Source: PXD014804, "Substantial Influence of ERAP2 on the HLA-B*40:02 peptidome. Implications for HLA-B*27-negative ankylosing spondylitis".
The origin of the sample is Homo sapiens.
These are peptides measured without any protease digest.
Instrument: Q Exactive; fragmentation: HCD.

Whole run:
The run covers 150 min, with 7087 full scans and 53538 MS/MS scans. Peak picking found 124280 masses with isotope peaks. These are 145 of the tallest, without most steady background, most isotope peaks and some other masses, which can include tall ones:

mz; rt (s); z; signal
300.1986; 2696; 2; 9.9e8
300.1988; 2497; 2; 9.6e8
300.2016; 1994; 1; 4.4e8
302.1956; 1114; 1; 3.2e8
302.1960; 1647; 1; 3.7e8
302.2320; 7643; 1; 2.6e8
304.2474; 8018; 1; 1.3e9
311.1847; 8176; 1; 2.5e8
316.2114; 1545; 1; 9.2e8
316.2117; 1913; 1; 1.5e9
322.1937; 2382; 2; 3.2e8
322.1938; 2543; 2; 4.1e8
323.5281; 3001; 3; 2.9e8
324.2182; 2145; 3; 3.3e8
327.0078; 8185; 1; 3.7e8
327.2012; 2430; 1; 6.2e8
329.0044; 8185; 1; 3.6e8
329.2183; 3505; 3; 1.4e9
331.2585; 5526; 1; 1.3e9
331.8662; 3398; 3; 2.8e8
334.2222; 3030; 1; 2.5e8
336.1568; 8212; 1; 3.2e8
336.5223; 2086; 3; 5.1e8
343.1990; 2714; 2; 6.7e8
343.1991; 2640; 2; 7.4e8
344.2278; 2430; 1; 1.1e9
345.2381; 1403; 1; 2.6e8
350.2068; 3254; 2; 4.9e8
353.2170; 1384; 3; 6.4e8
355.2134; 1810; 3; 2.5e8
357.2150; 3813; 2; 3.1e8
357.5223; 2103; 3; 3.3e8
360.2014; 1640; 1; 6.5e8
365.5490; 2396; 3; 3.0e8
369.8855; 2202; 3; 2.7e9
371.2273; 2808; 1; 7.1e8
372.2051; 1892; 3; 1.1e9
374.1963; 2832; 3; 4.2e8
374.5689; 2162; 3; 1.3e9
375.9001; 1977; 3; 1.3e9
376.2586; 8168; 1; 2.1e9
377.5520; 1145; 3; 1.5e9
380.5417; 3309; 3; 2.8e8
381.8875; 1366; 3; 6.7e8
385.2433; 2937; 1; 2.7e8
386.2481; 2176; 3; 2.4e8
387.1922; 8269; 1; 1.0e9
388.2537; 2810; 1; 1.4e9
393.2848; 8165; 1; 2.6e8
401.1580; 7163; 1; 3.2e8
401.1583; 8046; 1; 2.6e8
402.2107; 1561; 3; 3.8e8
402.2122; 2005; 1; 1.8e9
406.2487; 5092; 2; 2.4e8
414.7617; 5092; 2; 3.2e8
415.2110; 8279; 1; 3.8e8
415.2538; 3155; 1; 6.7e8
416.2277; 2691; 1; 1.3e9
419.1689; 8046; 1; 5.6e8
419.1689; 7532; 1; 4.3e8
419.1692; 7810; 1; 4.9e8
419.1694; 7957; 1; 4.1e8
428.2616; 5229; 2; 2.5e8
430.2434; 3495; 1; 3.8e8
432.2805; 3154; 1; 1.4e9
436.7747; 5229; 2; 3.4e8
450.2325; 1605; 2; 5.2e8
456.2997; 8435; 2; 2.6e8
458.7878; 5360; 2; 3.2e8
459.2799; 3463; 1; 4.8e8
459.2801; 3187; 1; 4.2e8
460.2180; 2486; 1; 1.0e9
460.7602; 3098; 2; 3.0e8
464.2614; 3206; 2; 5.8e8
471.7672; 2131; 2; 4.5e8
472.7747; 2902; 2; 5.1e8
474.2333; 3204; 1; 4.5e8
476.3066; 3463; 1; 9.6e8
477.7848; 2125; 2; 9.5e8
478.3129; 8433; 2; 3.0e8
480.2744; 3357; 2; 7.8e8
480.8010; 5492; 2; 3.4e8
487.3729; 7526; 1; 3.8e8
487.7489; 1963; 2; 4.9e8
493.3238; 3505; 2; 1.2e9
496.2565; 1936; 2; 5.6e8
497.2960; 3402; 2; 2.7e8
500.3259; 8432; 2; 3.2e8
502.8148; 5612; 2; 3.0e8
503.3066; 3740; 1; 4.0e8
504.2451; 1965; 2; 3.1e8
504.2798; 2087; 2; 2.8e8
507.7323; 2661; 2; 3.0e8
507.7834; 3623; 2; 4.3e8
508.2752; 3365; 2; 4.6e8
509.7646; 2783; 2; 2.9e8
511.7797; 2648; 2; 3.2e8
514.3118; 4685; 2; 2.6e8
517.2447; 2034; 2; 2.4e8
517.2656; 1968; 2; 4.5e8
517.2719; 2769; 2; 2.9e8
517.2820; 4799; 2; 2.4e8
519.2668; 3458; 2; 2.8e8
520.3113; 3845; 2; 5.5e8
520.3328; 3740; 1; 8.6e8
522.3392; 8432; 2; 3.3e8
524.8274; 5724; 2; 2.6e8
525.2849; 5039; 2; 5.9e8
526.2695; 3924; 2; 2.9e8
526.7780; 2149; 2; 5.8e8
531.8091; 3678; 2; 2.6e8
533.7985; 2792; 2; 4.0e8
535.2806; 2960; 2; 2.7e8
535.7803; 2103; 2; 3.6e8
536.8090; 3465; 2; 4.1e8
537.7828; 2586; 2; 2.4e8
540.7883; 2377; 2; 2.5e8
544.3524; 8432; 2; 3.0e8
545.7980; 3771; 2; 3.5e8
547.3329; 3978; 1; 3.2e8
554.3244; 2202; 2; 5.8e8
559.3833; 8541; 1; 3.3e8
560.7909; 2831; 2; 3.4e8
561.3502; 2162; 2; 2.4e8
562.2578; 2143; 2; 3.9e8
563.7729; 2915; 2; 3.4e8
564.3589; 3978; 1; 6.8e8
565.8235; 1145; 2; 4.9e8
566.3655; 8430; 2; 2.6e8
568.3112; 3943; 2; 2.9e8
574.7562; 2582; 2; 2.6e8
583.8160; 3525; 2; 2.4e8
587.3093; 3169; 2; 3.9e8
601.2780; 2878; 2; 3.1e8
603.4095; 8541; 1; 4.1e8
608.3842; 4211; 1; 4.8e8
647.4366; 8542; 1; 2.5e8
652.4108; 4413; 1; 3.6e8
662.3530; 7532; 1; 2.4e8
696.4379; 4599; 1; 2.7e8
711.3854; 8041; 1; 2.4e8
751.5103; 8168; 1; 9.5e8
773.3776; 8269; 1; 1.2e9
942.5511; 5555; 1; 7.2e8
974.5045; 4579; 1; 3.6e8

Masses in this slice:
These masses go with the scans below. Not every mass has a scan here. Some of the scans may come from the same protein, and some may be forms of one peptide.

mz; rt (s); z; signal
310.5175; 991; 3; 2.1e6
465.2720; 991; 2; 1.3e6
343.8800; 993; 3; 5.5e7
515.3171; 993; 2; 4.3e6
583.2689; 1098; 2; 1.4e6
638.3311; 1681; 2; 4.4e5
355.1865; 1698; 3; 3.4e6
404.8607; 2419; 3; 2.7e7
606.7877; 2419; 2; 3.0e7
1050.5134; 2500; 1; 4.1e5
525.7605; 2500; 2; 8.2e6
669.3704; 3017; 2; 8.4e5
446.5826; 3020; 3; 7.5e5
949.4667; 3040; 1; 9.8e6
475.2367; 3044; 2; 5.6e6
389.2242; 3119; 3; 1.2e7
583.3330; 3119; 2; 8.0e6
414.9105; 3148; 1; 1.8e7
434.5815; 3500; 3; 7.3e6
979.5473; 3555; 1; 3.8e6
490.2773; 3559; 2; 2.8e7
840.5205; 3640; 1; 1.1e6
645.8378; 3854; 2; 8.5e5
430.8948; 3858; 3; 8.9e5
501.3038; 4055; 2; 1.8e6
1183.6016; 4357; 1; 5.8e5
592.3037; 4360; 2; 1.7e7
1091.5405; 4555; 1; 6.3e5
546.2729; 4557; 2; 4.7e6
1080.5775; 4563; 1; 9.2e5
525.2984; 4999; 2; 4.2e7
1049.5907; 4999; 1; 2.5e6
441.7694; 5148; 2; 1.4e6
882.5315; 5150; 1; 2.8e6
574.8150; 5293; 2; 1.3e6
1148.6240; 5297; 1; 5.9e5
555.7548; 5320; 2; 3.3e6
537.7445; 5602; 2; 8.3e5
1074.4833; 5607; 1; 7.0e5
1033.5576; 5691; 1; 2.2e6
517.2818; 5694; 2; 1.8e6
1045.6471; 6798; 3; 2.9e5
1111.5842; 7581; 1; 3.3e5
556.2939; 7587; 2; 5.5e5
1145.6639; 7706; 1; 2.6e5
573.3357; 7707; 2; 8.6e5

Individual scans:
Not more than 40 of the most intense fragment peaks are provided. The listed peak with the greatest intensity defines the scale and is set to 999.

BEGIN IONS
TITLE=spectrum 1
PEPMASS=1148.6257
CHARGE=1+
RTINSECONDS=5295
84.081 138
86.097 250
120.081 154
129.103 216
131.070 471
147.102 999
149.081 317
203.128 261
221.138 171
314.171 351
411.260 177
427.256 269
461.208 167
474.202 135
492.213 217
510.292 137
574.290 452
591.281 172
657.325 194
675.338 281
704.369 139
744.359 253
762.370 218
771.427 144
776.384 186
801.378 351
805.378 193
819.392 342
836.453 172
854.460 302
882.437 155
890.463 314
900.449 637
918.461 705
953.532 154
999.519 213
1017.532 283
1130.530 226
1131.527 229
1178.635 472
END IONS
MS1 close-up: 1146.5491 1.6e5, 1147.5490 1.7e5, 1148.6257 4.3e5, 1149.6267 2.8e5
Labelled peaks: 314.171 = b3, 427.256 = b4, 574.290 = b5, 675.338 = b6, 762.370 = b7, 819.392 = b8, 918.461 = b9, 1017.532 = b10, 704.369 = y7-18, 510.292 = b5-64, 657.325 = b6-18, 744.359 = b7-18, 801.378 = b8-18, 854.460 = b9-64, 900.449 = b9-18, 953.532 = b10-64, 999.519 = b10-18, 890.463 = a9, 86.097 = immonium L/I
Hits:
* AELLM[+15.9949]TSGVVL, high
Source protein: CCR4-NOT transcription complex subunit 8 (CNOT8, Q9UFF9) (or a close relative)

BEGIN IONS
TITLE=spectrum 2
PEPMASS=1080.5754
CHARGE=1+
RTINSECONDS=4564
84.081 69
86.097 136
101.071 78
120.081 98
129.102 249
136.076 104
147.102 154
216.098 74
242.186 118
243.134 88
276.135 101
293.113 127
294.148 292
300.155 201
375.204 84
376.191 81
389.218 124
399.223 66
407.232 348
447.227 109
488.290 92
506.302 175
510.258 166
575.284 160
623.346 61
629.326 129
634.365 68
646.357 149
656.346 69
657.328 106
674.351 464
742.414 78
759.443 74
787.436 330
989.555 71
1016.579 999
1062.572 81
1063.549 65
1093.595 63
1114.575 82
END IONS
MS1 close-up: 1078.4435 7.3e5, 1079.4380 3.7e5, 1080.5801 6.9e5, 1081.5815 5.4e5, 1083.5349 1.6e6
Labelled peaks: 294.148 = y2, 407.232 = y3, 506.302 = y4, 634.365 = y5, 300.155 = b3, 447.227 = b4, 575.284 = b5, 674.351 = b6, 787.436 = b7, 488.290 = y4-18, 656.346 = b6-18, 657.328 = b6-17, 646.357 = a6, 759.443 = a7, 1016.579 = parent-64, 1062.572 = parent-18, 1063.549 = parent-17, 242.186 = int LK, 243.134 = int EL, 276.135 = int FQ, 375.204 = int FQV, 389.218 = int LFQ, 84.081 = immonium K-17, 86.097 = immonium L/I, 101.071 = immonium Q, 120.081 = immonium F
Hits:
* GELFQVLKM[+15.9949], high
Source protein: Calcineurin subunit B type 1 (PPP3R1, P63098) (or a close relative)

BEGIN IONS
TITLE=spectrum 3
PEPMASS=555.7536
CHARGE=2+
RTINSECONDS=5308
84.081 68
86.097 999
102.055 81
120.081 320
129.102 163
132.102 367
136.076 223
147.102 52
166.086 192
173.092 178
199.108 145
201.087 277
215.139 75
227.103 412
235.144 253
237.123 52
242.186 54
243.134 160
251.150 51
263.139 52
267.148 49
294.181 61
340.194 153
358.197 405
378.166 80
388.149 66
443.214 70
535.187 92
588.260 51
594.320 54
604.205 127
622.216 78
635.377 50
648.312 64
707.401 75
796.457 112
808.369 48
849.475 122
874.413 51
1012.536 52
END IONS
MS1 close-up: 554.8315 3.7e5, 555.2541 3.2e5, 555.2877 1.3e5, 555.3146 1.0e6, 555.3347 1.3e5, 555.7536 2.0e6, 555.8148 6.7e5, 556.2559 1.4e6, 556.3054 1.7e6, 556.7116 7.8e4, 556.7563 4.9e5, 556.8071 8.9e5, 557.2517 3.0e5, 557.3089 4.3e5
Labelled peaks: 132.102 = y1, 358.197 = y3, 243.134 = y2-18, 388.149 = b3-18, 535.187 = b4-18, 622.216 = b5-18, 102.055 = a1, 378.166 = a3, 199.108 = int PE-28, 227.103 = int PE, 86.097 = immonium L/I, 120.081 = immonium F
Hits:
* EEFM[+15.9949]SLPEL, fairly high
Source protein: Calcineurin subunit B type 1 (PPP3R1, P63098) (or a close relative)

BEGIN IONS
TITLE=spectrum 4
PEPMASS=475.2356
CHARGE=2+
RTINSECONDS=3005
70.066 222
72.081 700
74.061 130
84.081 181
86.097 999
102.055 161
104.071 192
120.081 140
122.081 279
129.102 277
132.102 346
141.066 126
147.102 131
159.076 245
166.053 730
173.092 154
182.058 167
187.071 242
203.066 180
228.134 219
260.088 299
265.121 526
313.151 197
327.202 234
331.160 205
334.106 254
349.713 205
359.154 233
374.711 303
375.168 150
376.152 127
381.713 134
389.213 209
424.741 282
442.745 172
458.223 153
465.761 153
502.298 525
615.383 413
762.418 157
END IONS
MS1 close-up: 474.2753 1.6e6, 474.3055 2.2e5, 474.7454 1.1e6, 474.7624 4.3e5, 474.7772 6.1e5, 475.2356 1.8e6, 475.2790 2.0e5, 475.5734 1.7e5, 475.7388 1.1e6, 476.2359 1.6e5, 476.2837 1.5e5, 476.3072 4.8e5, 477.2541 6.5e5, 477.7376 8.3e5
Labelled peaks: 166.053 = y1, 265.121 = y2, 203.066 = b2, 260.088 = b3, 359.154 = b4, 458.223 = b5, 102.055 = y1-64, 375.168 = y3-18, 376.152 = y3-17, 331.160 = a4, 327.202 = int VVQ, 72.081 = immonium V
Hits:
* SDGVVVQVM[+15.9949], high
Source protein: Ras GTPase-activating protein-binding protein 2 (G3BP2, Q9UN86)

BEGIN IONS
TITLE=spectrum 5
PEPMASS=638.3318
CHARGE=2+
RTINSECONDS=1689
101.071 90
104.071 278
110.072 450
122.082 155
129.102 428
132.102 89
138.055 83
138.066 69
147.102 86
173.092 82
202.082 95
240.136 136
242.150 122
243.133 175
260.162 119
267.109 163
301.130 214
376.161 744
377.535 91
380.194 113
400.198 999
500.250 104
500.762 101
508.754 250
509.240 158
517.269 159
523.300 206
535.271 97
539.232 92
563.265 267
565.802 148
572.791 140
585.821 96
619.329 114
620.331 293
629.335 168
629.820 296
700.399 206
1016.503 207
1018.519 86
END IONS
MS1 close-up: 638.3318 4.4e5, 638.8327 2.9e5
Labelled peaks: 132.102 = y1, 260.162 = y2, 1018.519 = y9, 700.399 = b6, 1016.503 = b9, 508.754 = b9^2, 572.791 = b10^2, 242.150 = y2-18, 243.133 = y2-17, 500.762 = y9-18^2, 240.136 = b2-18, 629.820 = parent-17^2, 101.071 = immonium Q
Hits:
* KEKSNISNDQL, fairly high
Source protein: Fanconi anemia group D2 protein (FANCD2, Q9BXW9)

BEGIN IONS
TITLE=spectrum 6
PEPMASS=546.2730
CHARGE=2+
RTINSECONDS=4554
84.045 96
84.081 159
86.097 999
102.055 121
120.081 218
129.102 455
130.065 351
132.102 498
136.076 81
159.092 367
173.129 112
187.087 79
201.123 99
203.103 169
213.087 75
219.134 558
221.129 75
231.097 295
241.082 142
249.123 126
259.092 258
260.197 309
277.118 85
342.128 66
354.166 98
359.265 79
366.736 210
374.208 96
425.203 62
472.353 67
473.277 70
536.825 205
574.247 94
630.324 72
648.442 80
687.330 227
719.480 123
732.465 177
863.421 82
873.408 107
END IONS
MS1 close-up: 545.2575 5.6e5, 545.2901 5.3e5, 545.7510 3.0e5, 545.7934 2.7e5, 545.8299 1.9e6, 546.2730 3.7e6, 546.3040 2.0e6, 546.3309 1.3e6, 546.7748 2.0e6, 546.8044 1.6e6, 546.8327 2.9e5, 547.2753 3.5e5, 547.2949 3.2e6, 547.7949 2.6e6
Labelled peaks: 132.102 = y1, 219.134 = y2, 574.247 = b5, 687.330 = b6, 873.408 = b7, 201.123 = y2-18, 84.045 = immonium E-18, 84.081 = immonium K-17, 86.097 = immonium L/I, 102.055 = immonium E, 159.092 = immonium W
Hits:
* NEKSDIWSL, high
Source protein: Serine/threonine-protein kinase Nek2 (NEK2, P51955)

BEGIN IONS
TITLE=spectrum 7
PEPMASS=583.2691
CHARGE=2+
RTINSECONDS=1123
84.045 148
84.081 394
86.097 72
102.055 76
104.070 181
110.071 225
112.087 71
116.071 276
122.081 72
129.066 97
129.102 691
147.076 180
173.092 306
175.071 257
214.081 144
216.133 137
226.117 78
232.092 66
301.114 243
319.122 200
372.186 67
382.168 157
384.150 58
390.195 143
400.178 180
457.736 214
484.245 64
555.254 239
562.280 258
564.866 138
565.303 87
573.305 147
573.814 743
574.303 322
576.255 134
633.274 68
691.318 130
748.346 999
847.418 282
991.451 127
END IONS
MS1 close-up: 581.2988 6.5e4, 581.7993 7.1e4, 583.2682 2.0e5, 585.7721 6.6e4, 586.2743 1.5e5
Labelled peaks: no ion series assigned
Hits: no peptide assigned

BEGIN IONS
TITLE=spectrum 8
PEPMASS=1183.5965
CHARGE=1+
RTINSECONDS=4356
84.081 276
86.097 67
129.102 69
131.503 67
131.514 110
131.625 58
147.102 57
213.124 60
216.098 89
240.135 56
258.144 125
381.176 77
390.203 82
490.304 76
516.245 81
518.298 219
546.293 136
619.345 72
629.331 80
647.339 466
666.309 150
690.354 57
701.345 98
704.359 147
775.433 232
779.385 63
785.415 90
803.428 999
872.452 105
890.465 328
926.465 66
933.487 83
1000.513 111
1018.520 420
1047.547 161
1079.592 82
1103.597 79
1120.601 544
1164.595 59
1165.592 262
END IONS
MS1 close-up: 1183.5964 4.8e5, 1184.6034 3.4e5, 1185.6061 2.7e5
Labelled peaks: 381.176 = y3, 666.309 = y6, 779.385 = y7, 926.465 = y8, 258.144 = b2, 518.298 = b4, 647.339 = b5, 704.359 = b6, 803.428 = b7, 890.465 = b8, 1018.520 = b9, 629.331 = b5-18, 785.415 = b7-18, 872.452 = b8-18, 1000.513 = b9-18, 490.304 = a4, 619.345 = a5, 775.433 = a7, 1165.592 = parent-18, 216.098 = int SQ, 390.203 = int EFI, 84.081 = immonium K-17, 86.097 = immonium L/I
Hits:
* KEFIEGVSQF, high
Source protein: Calcineurin subunit B type 1 (PPP3R1, P63098)

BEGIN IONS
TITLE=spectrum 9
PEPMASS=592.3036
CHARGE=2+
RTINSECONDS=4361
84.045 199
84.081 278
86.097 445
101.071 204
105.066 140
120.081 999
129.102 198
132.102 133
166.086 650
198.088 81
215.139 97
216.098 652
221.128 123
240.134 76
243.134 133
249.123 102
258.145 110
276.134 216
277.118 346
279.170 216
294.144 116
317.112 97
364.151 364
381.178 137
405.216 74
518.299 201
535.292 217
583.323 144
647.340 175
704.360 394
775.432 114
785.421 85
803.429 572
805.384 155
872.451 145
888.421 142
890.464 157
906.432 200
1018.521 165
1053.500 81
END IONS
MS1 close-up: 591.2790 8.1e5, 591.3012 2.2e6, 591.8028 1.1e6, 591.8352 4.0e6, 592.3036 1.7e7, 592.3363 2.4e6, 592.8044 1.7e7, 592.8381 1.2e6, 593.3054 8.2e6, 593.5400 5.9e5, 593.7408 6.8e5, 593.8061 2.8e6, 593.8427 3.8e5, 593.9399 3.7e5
The same neutral mass as scan 8, at another charge and at about the same time. Recurring here: that scan's b2, b4, b5, b6, b7, b8, b9 and y3.
Labelled peaks: 166.086 = y1, 294.144 = y2, 381.178 = y3, 258.145 = b2, 405.216 = b3, 518.299 = b4, 647.340 = b5, 704.360 = b6, 803.429 = b7, 890.464 = b8, 1018.521 = b9, 276.134 = y2-18, 277.118 = y2-17, 364.151 = y3-17, 240.134 = b2-18, 785.421 = b7-18, 872.451 = b8-18, 775.432 = a7, 198.088 = int SQ-18, 215.139 = int IE-28, 216.098 = int SQ, 243.134 = int IE, 84.045 = immonium E-18, 84.081 = immonium K-17, 86.097 = immonium L/I, 101.071 = immonium Q, 120.081 = immonium F
Hits:
* KEFIEGVSQF, high
Source protein: Calcineurin subunit B type 1 (PPP3R1, P63098)

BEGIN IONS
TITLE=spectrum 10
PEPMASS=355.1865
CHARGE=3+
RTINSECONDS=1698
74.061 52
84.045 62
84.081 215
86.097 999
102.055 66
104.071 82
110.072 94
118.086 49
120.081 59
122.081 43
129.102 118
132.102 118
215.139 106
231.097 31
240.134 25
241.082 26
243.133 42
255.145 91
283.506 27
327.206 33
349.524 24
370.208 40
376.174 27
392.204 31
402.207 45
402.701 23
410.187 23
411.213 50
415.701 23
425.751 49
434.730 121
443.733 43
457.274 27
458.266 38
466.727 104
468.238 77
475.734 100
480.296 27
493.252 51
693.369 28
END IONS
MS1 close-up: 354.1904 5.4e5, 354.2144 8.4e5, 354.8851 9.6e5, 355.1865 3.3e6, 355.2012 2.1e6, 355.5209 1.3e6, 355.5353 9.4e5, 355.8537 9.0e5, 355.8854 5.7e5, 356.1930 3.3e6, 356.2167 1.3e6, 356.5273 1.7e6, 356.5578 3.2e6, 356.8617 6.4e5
Labelled peaks: 132.102 = y1, 411.213 = y6^2, 475.734 = y7^2, 243.133 = b2, 466.727 = b7^2, 402.207 = y6-18^2, 402.701 = y6-17^2, 443.733 = y7-64^2, 215.139 = a2, 84.045 = immonium E-18, 84.081 = immonium K-17, 86.097 = immonium L/I, 102.055 = immonium E
Hits:
* LEEEM[+15.9949]RKI, low
* LEEEM[+15.9949]RKL, very low
Mass alone cannot separate the I and L versions.
Source protein: CCR4-NOT transcription complex subunit 8 (CNOT8, Q9UFF9) (or a close relative)

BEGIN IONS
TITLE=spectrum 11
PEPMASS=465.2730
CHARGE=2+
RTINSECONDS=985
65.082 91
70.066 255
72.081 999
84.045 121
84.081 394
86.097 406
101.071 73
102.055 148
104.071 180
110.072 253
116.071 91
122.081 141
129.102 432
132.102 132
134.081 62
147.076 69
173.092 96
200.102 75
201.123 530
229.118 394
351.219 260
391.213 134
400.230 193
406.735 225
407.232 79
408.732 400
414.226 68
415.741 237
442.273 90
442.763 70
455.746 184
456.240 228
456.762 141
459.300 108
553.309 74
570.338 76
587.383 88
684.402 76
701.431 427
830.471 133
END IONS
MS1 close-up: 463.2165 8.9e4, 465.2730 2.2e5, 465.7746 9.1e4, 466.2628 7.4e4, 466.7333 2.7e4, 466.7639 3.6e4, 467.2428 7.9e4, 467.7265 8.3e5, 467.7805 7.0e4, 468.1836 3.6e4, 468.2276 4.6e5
Labelled peaks: 132.102 = y1, 587.383 = y5, 701.431 = y6, 351.219 = y6^2, 830.471 = y7, 415.741 = y7^2, 229.118 = b2, 684.402 = y6-17, 406.735 = y7-18^2, 407.232 = y7-17^2, 391.213 = b7-17^2, 201.123 = a2, 456.762 = parent-17^2, 200.102 = int AQ, 72.081 = immonium V, 84.045 = immonium E-18, 84.081 = immonium K-17, 86.097 = immonium L/I, 101.071 = immonium Q, 102.055 = immonium E
Hits:
* VENKKAQL, fairly high
* VENKKPSK, very low
Different peptides fit this precursor.
Source protein: Large ribosomal subunit protein eL8 (RPL7A, P62424)

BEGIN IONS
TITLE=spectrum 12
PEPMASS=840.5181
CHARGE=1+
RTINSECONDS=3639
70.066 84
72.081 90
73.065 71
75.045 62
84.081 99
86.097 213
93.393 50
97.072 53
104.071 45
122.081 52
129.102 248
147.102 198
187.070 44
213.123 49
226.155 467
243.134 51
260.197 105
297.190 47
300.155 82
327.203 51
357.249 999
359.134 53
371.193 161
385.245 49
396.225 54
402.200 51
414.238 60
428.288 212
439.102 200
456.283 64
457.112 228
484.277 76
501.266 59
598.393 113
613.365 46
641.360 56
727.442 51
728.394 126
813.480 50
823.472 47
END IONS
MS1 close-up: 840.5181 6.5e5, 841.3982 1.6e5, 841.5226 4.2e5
Labelled peaks: 260.197 = y2, 357.249 = y3, 428.288 = y4, 598.393 = y6, 727.442 = y7, 243.134 = b2, 300.155 = b3, 484.277 = b5, 456.283 = a5, 187.070 = int EG, 226.155 = int PK, 297.190 = int APK, 371.193 = int EGLA, 70.066 = immonium P, 84.081 = immonium K-17, 86.097 = immonium L/I
Hits:
* IEGLAPKL, high
Source protein: Mitochondrial import receptor subunit TOM5 homolog (TOMM5, Q8N4H5)

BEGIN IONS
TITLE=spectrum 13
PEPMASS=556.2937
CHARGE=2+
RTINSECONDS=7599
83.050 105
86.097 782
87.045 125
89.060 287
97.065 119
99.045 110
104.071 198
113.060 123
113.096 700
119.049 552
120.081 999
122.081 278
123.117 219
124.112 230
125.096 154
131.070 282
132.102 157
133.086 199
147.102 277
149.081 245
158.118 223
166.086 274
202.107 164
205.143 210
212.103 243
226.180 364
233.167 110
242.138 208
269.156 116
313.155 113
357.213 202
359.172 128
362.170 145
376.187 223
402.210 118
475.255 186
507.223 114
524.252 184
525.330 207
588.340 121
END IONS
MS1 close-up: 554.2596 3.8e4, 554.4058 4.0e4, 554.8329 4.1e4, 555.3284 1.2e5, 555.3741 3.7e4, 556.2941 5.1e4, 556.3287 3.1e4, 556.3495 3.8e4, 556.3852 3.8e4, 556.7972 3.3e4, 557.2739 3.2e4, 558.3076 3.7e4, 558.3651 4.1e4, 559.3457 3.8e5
Labelled peaks: 166.086 = y1, 313.155 = y2, 524.252 = y4, 376.187 = b3, 475.255 = b4, 588.340 = b5, 507.223 = y4-17, 233.167 = a2, 359.172 = int PNF, 362.170 = int FDV, 86.097 = immonium L/I, 120.081 = immonium F
Hits:
* IFDVLPNFF, high
Source protein: Acetyl-CoA carboxylase 1 (ACACA, Q13085)

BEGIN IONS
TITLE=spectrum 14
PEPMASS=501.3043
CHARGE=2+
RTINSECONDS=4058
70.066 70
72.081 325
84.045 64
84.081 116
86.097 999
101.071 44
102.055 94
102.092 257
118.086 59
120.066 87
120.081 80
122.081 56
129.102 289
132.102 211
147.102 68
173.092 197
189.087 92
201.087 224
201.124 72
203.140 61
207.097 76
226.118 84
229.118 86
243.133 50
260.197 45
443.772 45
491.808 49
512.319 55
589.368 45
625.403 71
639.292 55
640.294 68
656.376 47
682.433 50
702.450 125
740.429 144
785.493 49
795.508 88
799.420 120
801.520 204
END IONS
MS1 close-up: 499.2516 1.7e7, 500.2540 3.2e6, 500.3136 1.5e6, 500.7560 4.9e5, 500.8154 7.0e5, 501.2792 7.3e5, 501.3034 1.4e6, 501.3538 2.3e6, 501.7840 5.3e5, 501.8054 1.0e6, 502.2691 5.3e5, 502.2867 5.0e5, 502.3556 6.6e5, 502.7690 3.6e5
Labelled peaks: 120.066 = y1, 207.097 = y2, 589.368 = y5, 702.450 = y6, 801.520 = y7, 201.087 = b2, 795.508 = b7, 102.055 = y1-18, 189.087 = y2-18, 173.092 = a2, 201.124 = int LS, 229.118 = int EV, 72.081 = immonium V, 84.045 = immonium E-18, 86.097 = immonium L/I
Hits:
* AEVIRILST, high
Source protein: Acetyl-CoA carboxylase 1 (ACACA, Q13085)

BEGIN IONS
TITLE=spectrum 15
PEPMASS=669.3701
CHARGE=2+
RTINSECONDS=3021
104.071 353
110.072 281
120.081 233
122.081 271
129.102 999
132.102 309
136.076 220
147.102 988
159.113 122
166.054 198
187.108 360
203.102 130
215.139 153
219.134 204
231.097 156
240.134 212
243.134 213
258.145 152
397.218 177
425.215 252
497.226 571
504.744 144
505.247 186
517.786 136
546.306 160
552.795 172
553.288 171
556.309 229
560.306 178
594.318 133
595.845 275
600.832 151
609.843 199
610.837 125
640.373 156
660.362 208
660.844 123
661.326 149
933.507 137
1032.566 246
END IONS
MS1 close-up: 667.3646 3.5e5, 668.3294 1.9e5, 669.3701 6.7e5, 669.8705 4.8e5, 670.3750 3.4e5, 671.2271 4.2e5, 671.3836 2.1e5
Labelled peaks: 219.134 = y2, 258.145 = b2, 933.507 = b8, 1032.566 = b9, 560.306 = b10^2, 609.843 = b11^2, 240.134 = b2-18, 600.832 = b11-18^2, 660.362 = parent-18^2, 120.081 = immonium F
Hits:
* KEFEGKTLVSVT, fairly high
Source protein: Heat shock protein HSP 90-alpha (HSP90AA1, P07900) (or a close relative)

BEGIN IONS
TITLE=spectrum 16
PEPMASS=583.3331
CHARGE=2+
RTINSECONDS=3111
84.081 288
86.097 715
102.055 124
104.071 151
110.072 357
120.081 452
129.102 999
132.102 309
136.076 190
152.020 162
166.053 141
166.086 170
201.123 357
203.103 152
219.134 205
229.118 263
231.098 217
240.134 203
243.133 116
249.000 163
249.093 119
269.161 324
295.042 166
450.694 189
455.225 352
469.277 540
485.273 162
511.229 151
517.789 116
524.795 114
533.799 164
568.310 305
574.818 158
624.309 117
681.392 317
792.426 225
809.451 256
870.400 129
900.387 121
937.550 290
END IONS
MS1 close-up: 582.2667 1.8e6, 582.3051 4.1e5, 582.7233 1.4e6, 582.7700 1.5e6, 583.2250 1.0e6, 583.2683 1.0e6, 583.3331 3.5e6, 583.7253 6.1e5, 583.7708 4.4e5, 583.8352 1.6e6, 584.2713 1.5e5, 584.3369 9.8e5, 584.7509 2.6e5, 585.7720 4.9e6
Labelled peaks: 132.102 = y1, 269.161 = y2, 455.225 = y4, 568.310 = y5, 681.392 = y6, 809.451 = y7, 937.550 = y8, 469.277 = y8^2, 533.799 = y9^2, 229.118 = b2, 485.273 = b4, 517.789 = b9^2, 792.426 = y7-17, 524.795 = y9-18^2, 201.123 = a2, 574.818 = parent-17^2, 84.081 = immonium K-17, 86.097 = immonium L/I, 102.055 = immonium E, 110.072 = immonium H
Hits:
* VEKQLLGEHL, high
Source protein: Cullin-4A (CUL4A, Q13619) (or a close relative)

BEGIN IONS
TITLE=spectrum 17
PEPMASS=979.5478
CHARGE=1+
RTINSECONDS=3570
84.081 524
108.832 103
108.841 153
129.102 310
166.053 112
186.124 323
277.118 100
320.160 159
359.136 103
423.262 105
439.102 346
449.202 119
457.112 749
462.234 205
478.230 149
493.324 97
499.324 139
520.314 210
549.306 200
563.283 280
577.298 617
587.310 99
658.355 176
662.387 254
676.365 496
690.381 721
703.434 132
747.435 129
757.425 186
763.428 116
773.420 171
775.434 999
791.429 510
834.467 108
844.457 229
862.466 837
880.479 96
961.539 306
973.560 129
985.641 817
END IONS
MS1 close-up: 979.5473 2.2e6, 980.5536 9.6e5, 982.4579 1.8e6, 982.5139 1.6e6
Labelled peaks: 703.434 = y7, 277.118 = b2, 462.234 = b4, 563.283 = b5, 676.365 = b6, 775.434 = b7, 862.466 = b8, 658.355 = b6-18, 757.425 = b7-18, 844.457 = b8-18, 747.435 = a7, 834.467 = a8, 961.539 = parent-18, 84.081 = immonium K-17
Hits:
* FEGKTLVSV, high
Source protein: Heat shock protein HSP 90-alpha (HSP90AA1, P07900) (or a close relative)
Probable second peptide in the scan: KEGYVLTAV, 1+, precursor 979.55. Ions: 478.230 = b4, 577.298 = b5, 690.381 = b6, 791.429 = b7

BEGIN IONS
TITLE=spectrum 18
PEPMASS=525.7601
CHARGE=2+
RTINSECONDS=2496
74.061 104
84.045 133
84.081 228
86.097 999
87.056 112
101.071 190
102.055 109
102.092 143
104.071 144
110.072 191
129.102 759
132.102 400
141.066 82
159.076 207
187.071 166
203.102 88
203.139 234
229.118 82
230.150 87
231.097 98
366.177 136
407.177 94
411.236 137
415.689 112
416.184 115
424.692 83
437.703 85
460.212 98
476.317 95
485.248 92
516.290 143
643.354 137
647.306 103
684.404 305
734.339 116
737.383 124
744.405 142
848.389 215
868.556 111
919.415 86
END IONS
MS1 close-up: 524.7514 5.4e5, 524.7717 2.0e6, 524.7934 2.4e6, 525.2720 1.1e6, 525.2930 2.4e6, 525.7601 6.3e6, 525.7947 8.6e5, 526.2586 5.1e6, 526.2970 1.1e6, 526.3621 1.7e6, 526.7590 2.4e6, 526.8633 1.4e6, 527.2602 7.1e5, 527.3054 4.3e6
Labelled peaks: 132.102 = y1, 203.139 = y2, 647.306 = b5, 734.339 = b6, 424.692 = b7^2, 919.415 = b8, 460.212 = b8^2, 415.689 = b7-18^2, 416.184 = b7-17^2, 84.045 = immonium E-18, 84.081 = immonium K-17, 86.097 = immonium L/I, 87.056 = immonium N, 102.055 = immonium E
Hits:
* M[+15.9949]EKEISNAL, fairly high
Source protein: Sentrin-specific protease 2 (SENP2, Q9HC62)

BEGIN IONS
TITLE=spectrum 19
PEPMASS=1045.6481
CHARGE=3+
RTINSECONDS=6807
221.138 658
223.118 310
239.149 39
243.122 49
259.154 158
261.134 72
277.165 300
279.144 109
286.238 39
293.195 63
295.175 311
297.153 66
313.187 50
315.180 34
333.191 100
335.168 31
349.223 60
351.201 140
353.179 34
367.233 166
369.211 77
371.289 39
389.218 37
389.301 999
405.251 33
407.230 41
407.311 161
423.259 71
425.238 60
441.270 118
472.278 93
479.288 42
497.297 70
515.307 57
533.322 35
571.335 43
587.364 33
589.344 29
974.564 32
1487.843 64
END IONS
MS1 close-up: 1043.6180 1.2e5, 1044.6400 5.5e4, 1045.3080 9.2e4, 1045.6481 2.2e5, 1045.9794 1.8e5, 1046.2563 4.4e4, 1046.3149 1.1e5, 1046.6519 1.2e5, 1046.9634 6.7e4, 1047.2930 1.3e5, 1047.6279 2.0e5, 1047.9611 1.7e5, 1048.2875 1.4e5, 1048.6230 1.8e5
Labelled peaks: no ion series assigned
Hits: none found

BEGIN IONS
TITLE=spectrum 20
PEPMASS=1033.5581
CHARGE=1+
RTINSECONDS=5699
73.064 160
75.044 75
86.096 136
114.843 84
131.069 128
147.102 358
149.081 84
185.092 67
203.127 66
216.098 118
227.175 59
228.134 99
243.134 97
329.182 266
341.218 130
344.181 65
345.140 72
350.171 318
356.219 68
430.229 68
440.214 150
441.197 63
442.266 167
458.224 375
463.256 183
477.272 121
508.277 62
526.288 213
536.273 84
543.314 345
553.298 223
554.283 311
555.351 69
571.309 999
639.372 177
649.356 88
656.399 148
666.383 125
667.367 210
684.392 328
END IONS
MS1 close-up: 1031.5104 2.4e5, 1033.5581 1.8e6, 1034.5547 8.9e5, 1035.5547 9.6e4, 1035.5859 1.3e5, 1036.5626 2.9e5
Labelled peaks: 350.171 = y3, 463.256 = y4, 243.134 = b2, 344.181 = b3, 458.224 = b4, 571.309 = b5, 684.392 = b6, 440.214 = b4-18, 441.197 = b4-17, 553.298 = b5-18, 554.283 = b5-17, 666.383 = b6-18, 667.367 = b6-17, 430.229 = a4, 543.314 = a5, 656.399 = a6, 185.092 = int PS, 216.098 = int TN, 227.175 = int II, 228.134 = int NI, 329.182 = int TNI, 341.218 = int NII, 345.140 = int ETN, 442.266 = int TNII, 86.096 = immonium L/I
Hits:
* LETNIIPSF, fairly high
* TENIIIPFS, very low
Different peptides fit this precursor.
Source protein: Vacuolar protein sorting-associated protein 29 (VPS29, Q9UBQ0)

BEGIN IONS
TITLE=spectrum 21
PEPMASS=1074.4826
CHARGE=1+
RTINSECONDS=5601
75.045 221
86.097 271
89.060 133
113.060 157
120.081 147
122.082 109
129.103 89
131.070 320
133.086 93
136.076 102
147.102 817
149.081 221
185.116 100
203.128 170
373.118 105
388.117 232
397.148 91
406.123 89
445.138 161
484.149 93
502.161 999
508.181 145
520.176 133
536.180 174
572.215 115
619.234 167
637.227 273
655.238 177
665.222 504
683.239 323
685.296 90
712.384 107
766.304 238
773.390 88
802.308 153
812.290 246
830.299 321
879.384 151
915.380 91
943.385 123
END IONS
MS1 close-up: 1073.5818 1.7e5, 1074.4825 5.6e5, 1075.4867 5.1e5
Labelled peaks: 406.123 = b3, 520.176 = b5, 683.239 = b6, 830.299 = b7, 943.385 = b8, 445.138 = b4-18, 502.161 = b5-18, 619.234 = b6-64, 665.222 = b6-18, 766.304 = b7-64, 812.290 = b7-18, 879.384 = b8-64, 655.238 = a6, 802.308 = a7, 86.097 = immonium L/I, 120.081 = immonium F, 136.076 = immonium Y
Hits:
* EEM[+15.9949]GGYFII, high
Source protein: DNA-directed RNA polymerase I subunit RPA2 (POLR1B, Q9H9Y6)

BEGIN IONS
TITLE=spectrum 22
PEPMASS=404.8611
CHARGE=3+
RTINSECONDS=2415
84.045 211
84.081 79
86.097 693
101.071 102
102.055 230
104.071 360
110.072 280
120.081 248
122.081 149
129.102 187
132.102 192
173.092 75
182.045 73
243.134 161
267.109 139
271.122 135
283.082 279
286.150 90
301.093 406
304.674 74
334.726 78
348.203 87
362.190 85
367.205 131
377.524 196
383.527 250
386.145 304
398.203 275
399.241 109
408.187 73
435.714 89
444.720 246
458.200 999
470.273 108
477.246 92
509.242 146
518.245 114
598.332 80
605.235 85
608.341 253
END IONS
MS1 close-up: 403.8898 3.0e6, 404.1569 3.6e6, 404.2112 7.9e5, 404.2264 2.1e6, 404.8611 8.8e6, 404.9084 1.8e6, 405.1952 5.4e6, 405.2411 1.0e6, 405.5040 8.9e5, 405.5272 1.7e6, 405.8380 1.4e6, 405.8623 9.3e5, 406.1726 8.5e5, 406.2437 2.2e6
Labelled peaks: 132.102 = y1, 398.203 = y3, 608.341 = y5, 304.674 = y5^2, 286.150 = b2, 458.200 = b4, 605.235 = b5, 408.187 = b7^2, 243.134 = y2-18, 383.527 = parent-64^3, 348.203 = int PIH, 477.246 = int PIHE, 84.045 = immonium E-18, 86.097 = immonium L/I, 102.055 = immonium E, 110.072 = immonium H
Hits:
* REGDM[+15.9949]PIHEL, high
Source protein: Mesoderm induction early response protein 1 (MIER1, Q8N108)

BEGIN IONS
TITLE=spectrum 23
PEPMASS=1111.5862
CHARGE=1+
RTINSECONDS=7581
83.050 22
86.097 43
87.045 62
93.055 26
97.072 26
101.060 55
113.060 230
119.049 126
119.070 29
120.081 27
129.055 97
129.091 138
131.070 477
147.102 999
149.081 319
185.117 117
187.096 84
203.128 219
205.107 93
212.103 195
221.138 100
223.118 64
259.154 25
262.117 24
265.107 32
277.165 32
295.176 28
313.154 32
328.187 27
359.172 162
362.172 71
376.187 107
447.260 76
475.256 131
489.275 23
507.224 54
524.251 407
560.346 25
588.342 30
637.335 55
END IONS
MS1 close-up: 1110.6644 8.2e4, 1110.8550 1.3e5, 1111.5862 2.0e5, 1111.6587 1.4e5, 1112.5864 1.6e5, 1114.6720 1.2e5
The same neutral mass as scan 13, at another charge and at about the same time. Recurring here: scan 13's b3, b4, b5, y2 and y4.
Labelled peaks: 313.154 = y2, 524.251 = y4, 637.335 = y5, 376.187 = b3, 475.256 = b4, 588.342 = b5, 507.224 = y4-17, 447.260 = a4, 560.346 = a5, 86.097 = immonium L/I, 120.081 = immonium F
Hits:
* IFDVLPNFF, high
Source protein: Acetyl-CoA carboxylase 1 (ACACA, Q13085)

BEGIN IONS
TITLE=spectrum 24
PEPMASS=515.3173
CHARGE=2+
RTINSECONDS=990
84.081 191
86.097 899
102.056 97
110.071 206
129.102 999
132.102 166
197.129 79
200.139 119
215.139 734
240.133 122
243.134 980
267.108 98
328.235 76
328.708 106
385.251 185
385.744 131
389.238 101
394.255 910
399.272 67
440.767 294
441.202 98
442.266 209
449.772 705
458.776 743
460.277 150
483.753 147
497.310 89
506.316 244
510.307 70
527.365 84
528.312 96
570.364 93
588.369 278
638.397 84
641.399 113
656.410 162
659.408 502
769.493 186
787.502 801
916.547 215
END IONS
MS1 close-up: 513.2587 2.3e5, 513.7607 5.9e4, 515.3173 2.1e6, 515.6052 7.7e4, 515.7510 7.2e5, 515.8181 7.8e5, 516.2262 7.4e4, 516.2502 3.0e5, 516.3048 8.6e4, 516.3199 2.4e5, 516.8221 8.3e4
Labelled peaks: 132.102 = y1, 389.238 = y3, 460.277 = y4, 588.369 = y5, 659.408 = y6, 787.502 = y7, 394.255 = y7^2, 916.547 = y8, 458.776 = y8^2, 243.134 = b2, 442.266 = b4, 570.364 = b5, 641.399 = b6, 769.493 = b7, 385.251 = b7^2, 449.772 = b8^2, 385.744 = y7-17^2, 440.767 = b8-18^2, 215.139 = a2, 506.316 = parent-18^2, 200.139 = int KA, 328.235 = int KAK, 399.272 = int KAKA, 84.081 = immonium K-17, 86.097 = immonium L/I, 102.056 = immonium E
Hits:
* LEKAKAKEL, high
Source protein: Large ribosomal subunit protein eL8 (RPL7A, P62424)

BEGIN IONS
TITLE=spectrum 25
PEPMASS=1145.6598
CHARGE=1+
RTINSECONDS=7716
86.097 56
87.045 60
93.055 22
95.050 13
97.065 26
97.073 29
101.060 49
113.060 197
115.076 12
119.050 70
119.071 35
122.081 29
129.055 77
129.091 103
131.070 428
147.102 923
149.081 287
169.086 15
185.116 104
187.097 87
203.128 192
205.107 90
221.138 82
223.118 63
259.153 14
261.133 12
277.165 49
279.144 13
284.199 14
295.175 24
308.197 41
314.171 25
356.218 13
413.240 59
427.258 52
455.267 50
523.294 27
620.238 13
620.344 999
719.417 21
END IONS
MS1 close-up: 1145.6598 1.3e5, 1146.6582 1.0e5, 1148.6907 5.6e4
Labelled peaks: 523.294 = y4, 620.344 = y5, 719.417 = y6, 356.218 = b3, 427.258 = b4, 284.199 = int IAV, 308.197 = int PPL, 314.171 = int EIA, 413.240 = int EIAV, 455.267 = int PPLF, 86.097 = immonium L/I
Hits:
* IEIAVPPLFF, fairly high
Source protein: Lipase maturation factor 2 (LMF2, Q9BU23)

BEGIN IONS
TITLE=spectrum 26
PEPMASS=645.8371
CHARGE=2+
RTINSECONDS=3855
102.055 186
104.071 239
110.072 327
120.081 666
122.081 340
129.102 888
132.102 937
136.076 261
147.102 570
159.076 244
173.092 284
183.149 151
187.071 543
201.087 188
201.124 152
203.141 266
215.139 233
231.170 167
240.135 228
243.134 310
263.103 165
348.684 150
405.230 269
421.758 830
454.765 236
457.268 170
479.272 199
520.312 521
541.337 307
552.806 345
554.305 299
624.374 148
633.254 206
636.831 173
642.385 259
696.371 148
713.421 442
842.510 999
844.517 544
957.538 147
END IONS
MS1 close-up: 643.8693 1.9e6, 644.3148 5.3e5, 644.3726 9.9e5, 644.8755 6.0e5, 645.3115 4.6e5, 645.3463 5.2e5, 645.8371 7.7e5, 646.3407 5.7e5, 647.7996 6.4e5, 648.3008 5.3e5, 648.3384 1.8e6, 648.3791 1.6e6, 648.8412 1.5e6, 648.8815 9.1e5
Labelled peaks: 132.102 = y1, 842.510 = y7, 421.758 = y7^2, 957.538 = y8, 479.272 = y8^2, 552.806 = y9^2, 187.071 = b2, 633.254 = b6, 159.076 = a2, 636.831 = parent-18^2, 102.055 = immonium E, 120.081 = immonium F
Hits:
* GEFDPSKERLL, high
Source protein: Coiled-coil domain-containing protein 106 (CCDC106, Q9BWC9)

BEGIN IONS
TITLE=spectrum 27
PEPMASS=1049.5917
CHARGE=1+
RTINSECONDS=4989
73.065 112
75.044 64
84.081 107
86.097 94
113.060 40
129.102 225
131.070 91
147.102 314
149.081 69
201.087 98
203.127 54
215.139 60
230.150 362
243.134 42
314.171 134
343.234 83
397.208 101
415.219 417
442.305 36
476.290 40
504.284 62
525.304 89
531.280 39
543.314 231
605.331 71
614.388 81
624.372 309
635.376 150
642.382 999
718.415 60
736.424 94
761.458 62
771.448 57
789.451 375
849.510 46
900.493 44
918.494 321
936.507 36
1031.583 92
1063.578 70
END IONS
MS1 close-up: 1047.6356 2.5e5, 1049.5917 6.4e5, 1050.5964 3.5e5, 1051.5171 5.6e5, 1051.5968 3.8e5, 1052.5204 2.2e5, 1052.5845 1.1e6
Labelled peaks: 635.376 = y5, 736.424 = y6, 849.510 = y7, 201.087 = b2, 314.171 = b3, 415.219 = b4, 543.314 = b5, 642.382 = b6, 789.451 = b7, 918.494 = b8, 243.134 = y2-18, 718.415 = y6-18, 397.208 = b4-18, 525.304 = b5-18, 624.372 = b6-18, 614.388 = a6, 761.458 = a7, 1031.583 = parent-18, 215.139 = int LT, 230.150 = int TK, 343.234 = int LTK, 442.305 = int LTKV, 476.290 = int TKVF, 504.284 = int KVFE, 84.081 = immonium K-17, 86.097 = immonium L/I
Hits:
* AELTKVFEI, high
Source protein: Glia maturation factor gamma (GMFG, O60234) (or a close relative)

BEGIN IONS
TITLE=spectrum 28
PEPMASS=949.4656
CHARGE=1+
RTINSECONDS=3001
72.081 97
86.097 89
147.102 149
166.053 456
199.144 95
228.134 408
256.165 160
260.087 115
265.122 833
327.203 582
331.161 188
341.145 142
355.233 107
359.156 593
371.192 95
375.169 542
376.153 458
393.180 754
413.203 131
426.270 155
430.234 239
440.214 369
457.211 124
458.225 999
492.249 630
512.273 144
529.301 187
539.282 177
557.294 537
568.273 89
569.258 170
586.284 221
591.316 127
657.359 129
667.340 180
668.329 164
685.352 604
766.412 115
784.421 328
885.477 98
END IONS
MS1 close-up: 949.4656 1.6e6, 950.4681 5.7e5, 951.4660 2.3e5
The same neutral mass as scan 4, in a different charge state and at about the same time. Shared peaks include scan 4's b3, b4, b5, y1 and y2.
Labelled peaks: 166.053 = y1, 265.122 = y2, 393.180 = y3, 492.249 = y4, 591.316 = y5, 260.087 = b3, 359.156 = b4, 458.225 = b5, 557.294 = b6, 685.352 = b7, 784.421 = b8, 375.169 = y3-18, 341.145 = b4-18, 440.214 = b5-18, 539.282 = b6-18, 667.340 = b7-18, 668.329 = b7-17, 766.412 = b8-18, 331.161 = a4, 529.301 = a6, 657.359 = a7, 199.144 = int VV, 228.134 = int VQ, 256.165 = int GVV, 327.203 = int VVQ, 355.233 = int GVVV, 371.192 = int DGVV, 426.270 = int VVVQ, 72.081 = immonium V
Hits:
* SDGVVVQVM[+15.9949], high
Source protein: Ras GTPase-activating protein-binding protein 2 (G3BP2, Q9UN86)

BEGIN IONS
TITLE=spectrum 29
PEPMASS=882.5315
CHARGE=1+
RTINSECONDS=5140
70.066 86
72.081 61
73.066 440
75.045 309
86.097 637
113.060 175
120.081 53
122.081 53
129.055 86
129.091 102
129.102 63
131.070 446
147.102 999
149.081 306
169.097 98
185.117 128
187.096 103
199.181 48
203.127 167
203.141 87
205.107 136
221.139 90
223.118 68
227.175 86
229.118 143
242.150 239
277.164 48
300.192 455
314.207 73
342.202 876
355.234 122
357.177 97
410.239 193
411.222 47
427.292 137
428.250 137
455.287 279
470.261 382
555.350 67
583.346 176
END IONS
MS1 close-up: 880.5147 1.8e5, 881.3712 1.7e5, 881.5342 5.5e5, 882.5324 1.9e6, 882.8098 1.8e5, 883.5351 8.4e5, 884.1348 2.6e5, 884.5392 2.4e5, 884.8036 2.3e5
Labelled peaks: 203.141 = y2, 300.192 = y3, 428.250 = y4, 229.118 = b2, 342.202 = b3, 455.287 = b4, 583.346 = b5, 410.239 = y4-18, 411.222 = y4-17, 314.207 = a3, 427.292 = a4, 555.350 = a5, 355.234 = int ILQ, 470.261 = int DILQ, 70.066 = immonium P, 86.097 = immonium L/I
Hits:
* IDILQPAI, fairly high
* IDIIQPAL, very low
Mass alone cannot separate the I and L versions.
Source protein: Fanconi anemia group D2 protein (FANCD2, Q9BXW9) (or a close relative)

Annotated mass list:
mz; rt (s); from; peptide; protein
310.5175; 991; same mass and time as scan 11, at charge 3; VENKKAQL; RPL7A
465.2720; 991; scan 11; VENKKAQL; RPL7A
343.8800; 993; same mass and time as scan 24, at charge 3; LEKAKAKEL; RPL7A
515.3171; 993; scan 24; LEKAKAKEL; RPL7A
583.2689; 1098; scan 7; unknown; -
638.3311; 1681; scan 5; KEKSNISNDQL; FANCD2
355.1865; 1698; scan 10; LEEEM[+15.9949]RKI (I or L uncertain); CNOT8 (or a close relative)
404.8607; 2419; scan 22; REGDM[+15.9949]PIHEL; MIER1
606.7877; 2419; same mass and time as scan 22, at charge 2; REGDM[+15.9949]PIHEL; MIER1
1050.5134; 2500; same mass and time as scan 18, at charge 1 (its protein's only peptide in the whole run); M[+15.9949]EKEISNAL; SENP2 (rests on one peptide)
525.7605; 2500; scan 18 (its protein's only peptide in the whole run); M[+15.9949]EKEISNAL; SENP2 (rests on one peptide)
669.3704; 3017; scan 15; KEFEGKTLVSVT; HSP90AA1 (or a close relative)
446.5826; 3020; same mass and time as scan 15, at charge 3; KEFEGKTLVSVT; HSP90AA1 (or a close relative)
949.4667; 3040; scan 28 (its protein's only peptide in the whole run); SDGVVVQVM[+15.9949]; G3BP2 (rests on one peptide)
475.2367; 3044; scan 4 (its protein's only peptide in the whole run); SDGVVVQVM[+15.9949]; G3BP2 (rests on one peptide)
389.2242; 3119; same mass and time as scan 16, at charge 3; VEKQLLGEHL; CUL4A (or a close relative)
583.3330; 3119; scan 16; VEKQLLGEHL; CUL4A (or a close relative)
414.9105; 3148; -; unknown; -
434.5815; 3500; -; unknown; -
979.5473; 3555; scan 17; FEGKTLVSV; HSP90AA1 (or a close relative)
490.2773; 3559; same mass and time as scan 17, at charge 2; FEGKTLVSV; HSP90AA1 (or a close relative)
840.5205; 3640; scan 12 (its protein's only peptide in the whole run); IEGLAPKL; TOMM5 (rests on one peptide)
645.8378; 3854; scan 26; GEFDPSKERLL; CCDC106
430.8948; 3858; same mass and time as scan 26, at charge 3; GEFDPSKERLL; CCDC106
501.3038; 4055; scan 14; AEVIRILST; ACACA
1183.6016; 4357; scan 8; KEFIEGVSQF; PPP3R1
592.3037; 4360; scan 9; KEFIEGVSQF; PPP3R1
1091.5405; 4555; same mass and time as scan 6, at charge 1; NEKSDIWSL; NEK2
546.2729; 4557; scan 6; NEKSDIWSL; NEK2
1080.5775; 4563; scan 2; GELFQVLKM[+15.9949]; PPP3R1 (or a close relative)
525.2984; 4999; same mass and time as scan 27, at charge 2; AELTKVFEI; GMFG (or a close relative)
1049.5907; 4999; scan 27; AELTKVFEI; GMFG (or a close relative)
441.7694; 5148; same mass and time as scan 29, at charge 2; IDILQPAI; FANCD2 (or a close relative)
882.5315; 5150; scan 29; IDILQPAI; FANCD2 (or a close relative)
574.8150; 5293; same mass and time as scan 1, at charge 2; AELLM[+15.9949]TSGVVL; CNOT8 (or a close relative)
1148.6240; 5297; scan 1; AELLM[+15.9949]TSGVVL; CNOT8 (or a close relative)
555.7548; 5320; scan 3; EEFM[+15.9949]SLPEL; PPP3R1 (or a close relative)
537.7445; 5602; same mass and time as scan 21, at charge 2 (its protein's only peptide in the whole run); EEM[+15.9949]GGYFII; POLR1B (rests on one peptide)
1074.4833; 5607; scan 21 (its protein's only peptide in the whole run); EEM[+15.9949]GGYFII; POLR1B (rests on one peptide)
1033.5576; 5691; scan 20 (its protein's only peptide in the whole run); LETNIIPSF; VPS29 (rests on one peptide)
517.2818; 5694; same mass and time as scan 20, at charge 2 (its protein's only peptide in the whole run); LETNIIPSF; VPS29 (rests on one peptide)
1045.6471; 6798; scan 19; unknown; -
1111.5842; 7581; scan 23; IFDVLPNFF; ACACA
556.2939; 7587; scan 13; IFDVLPNFF; ACACA
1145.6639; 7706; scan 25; IEIAVPPLFF; LMF2
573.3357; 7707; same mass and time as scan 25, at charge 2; IEIAVPPLFF; LMF2

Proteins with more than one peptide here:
- Scans 1 and 10: 2 peptides of CCR4-NOT transcription complex subunit 8 (CNOT8, Q9UFF9). These scans cover residues 20-27 and 137-147 of its 292 residues. Each could also come from a close relative.
- Scans 2, 3, 8 and 9: 3 peptides of Calcineurin subunit B type 1 (PPP3R1, P63098). These scans cover residues 41-49, 73-82 and 110-118 of its 170 residues. 2 of the peptides could also come from a close relative.
- Scans 5 and 29: 2 peptides of Fanconi anemia group D2 protein (FANCD2, Q9BXW9). These scans cover residues 142-149 and 1172-1182 of its 1451 residues. 1 of the peptides could also come from a close relative.
- Scans 11 and 24: 2 peptides of Large ribosomal subunit protein eL8 (RPL7A, P62424). These scans cover residues 147-154 and 253-261 of its 266 residues.
- Scans 13, 14 and 23: 2 peptides of Acetyl-CoA carboxylase 1 (ACACA, Q13085). These scans cover residues 1130-1138 and 2332-2340 of its 2346 residues.
- Scans 15 and 17: 2 peptides of Heat shock protein HSP 90-alpha (HSP90AA1, P07900). These scans cover residues 534-545 of its 732 residues. Each could also come from a close relative.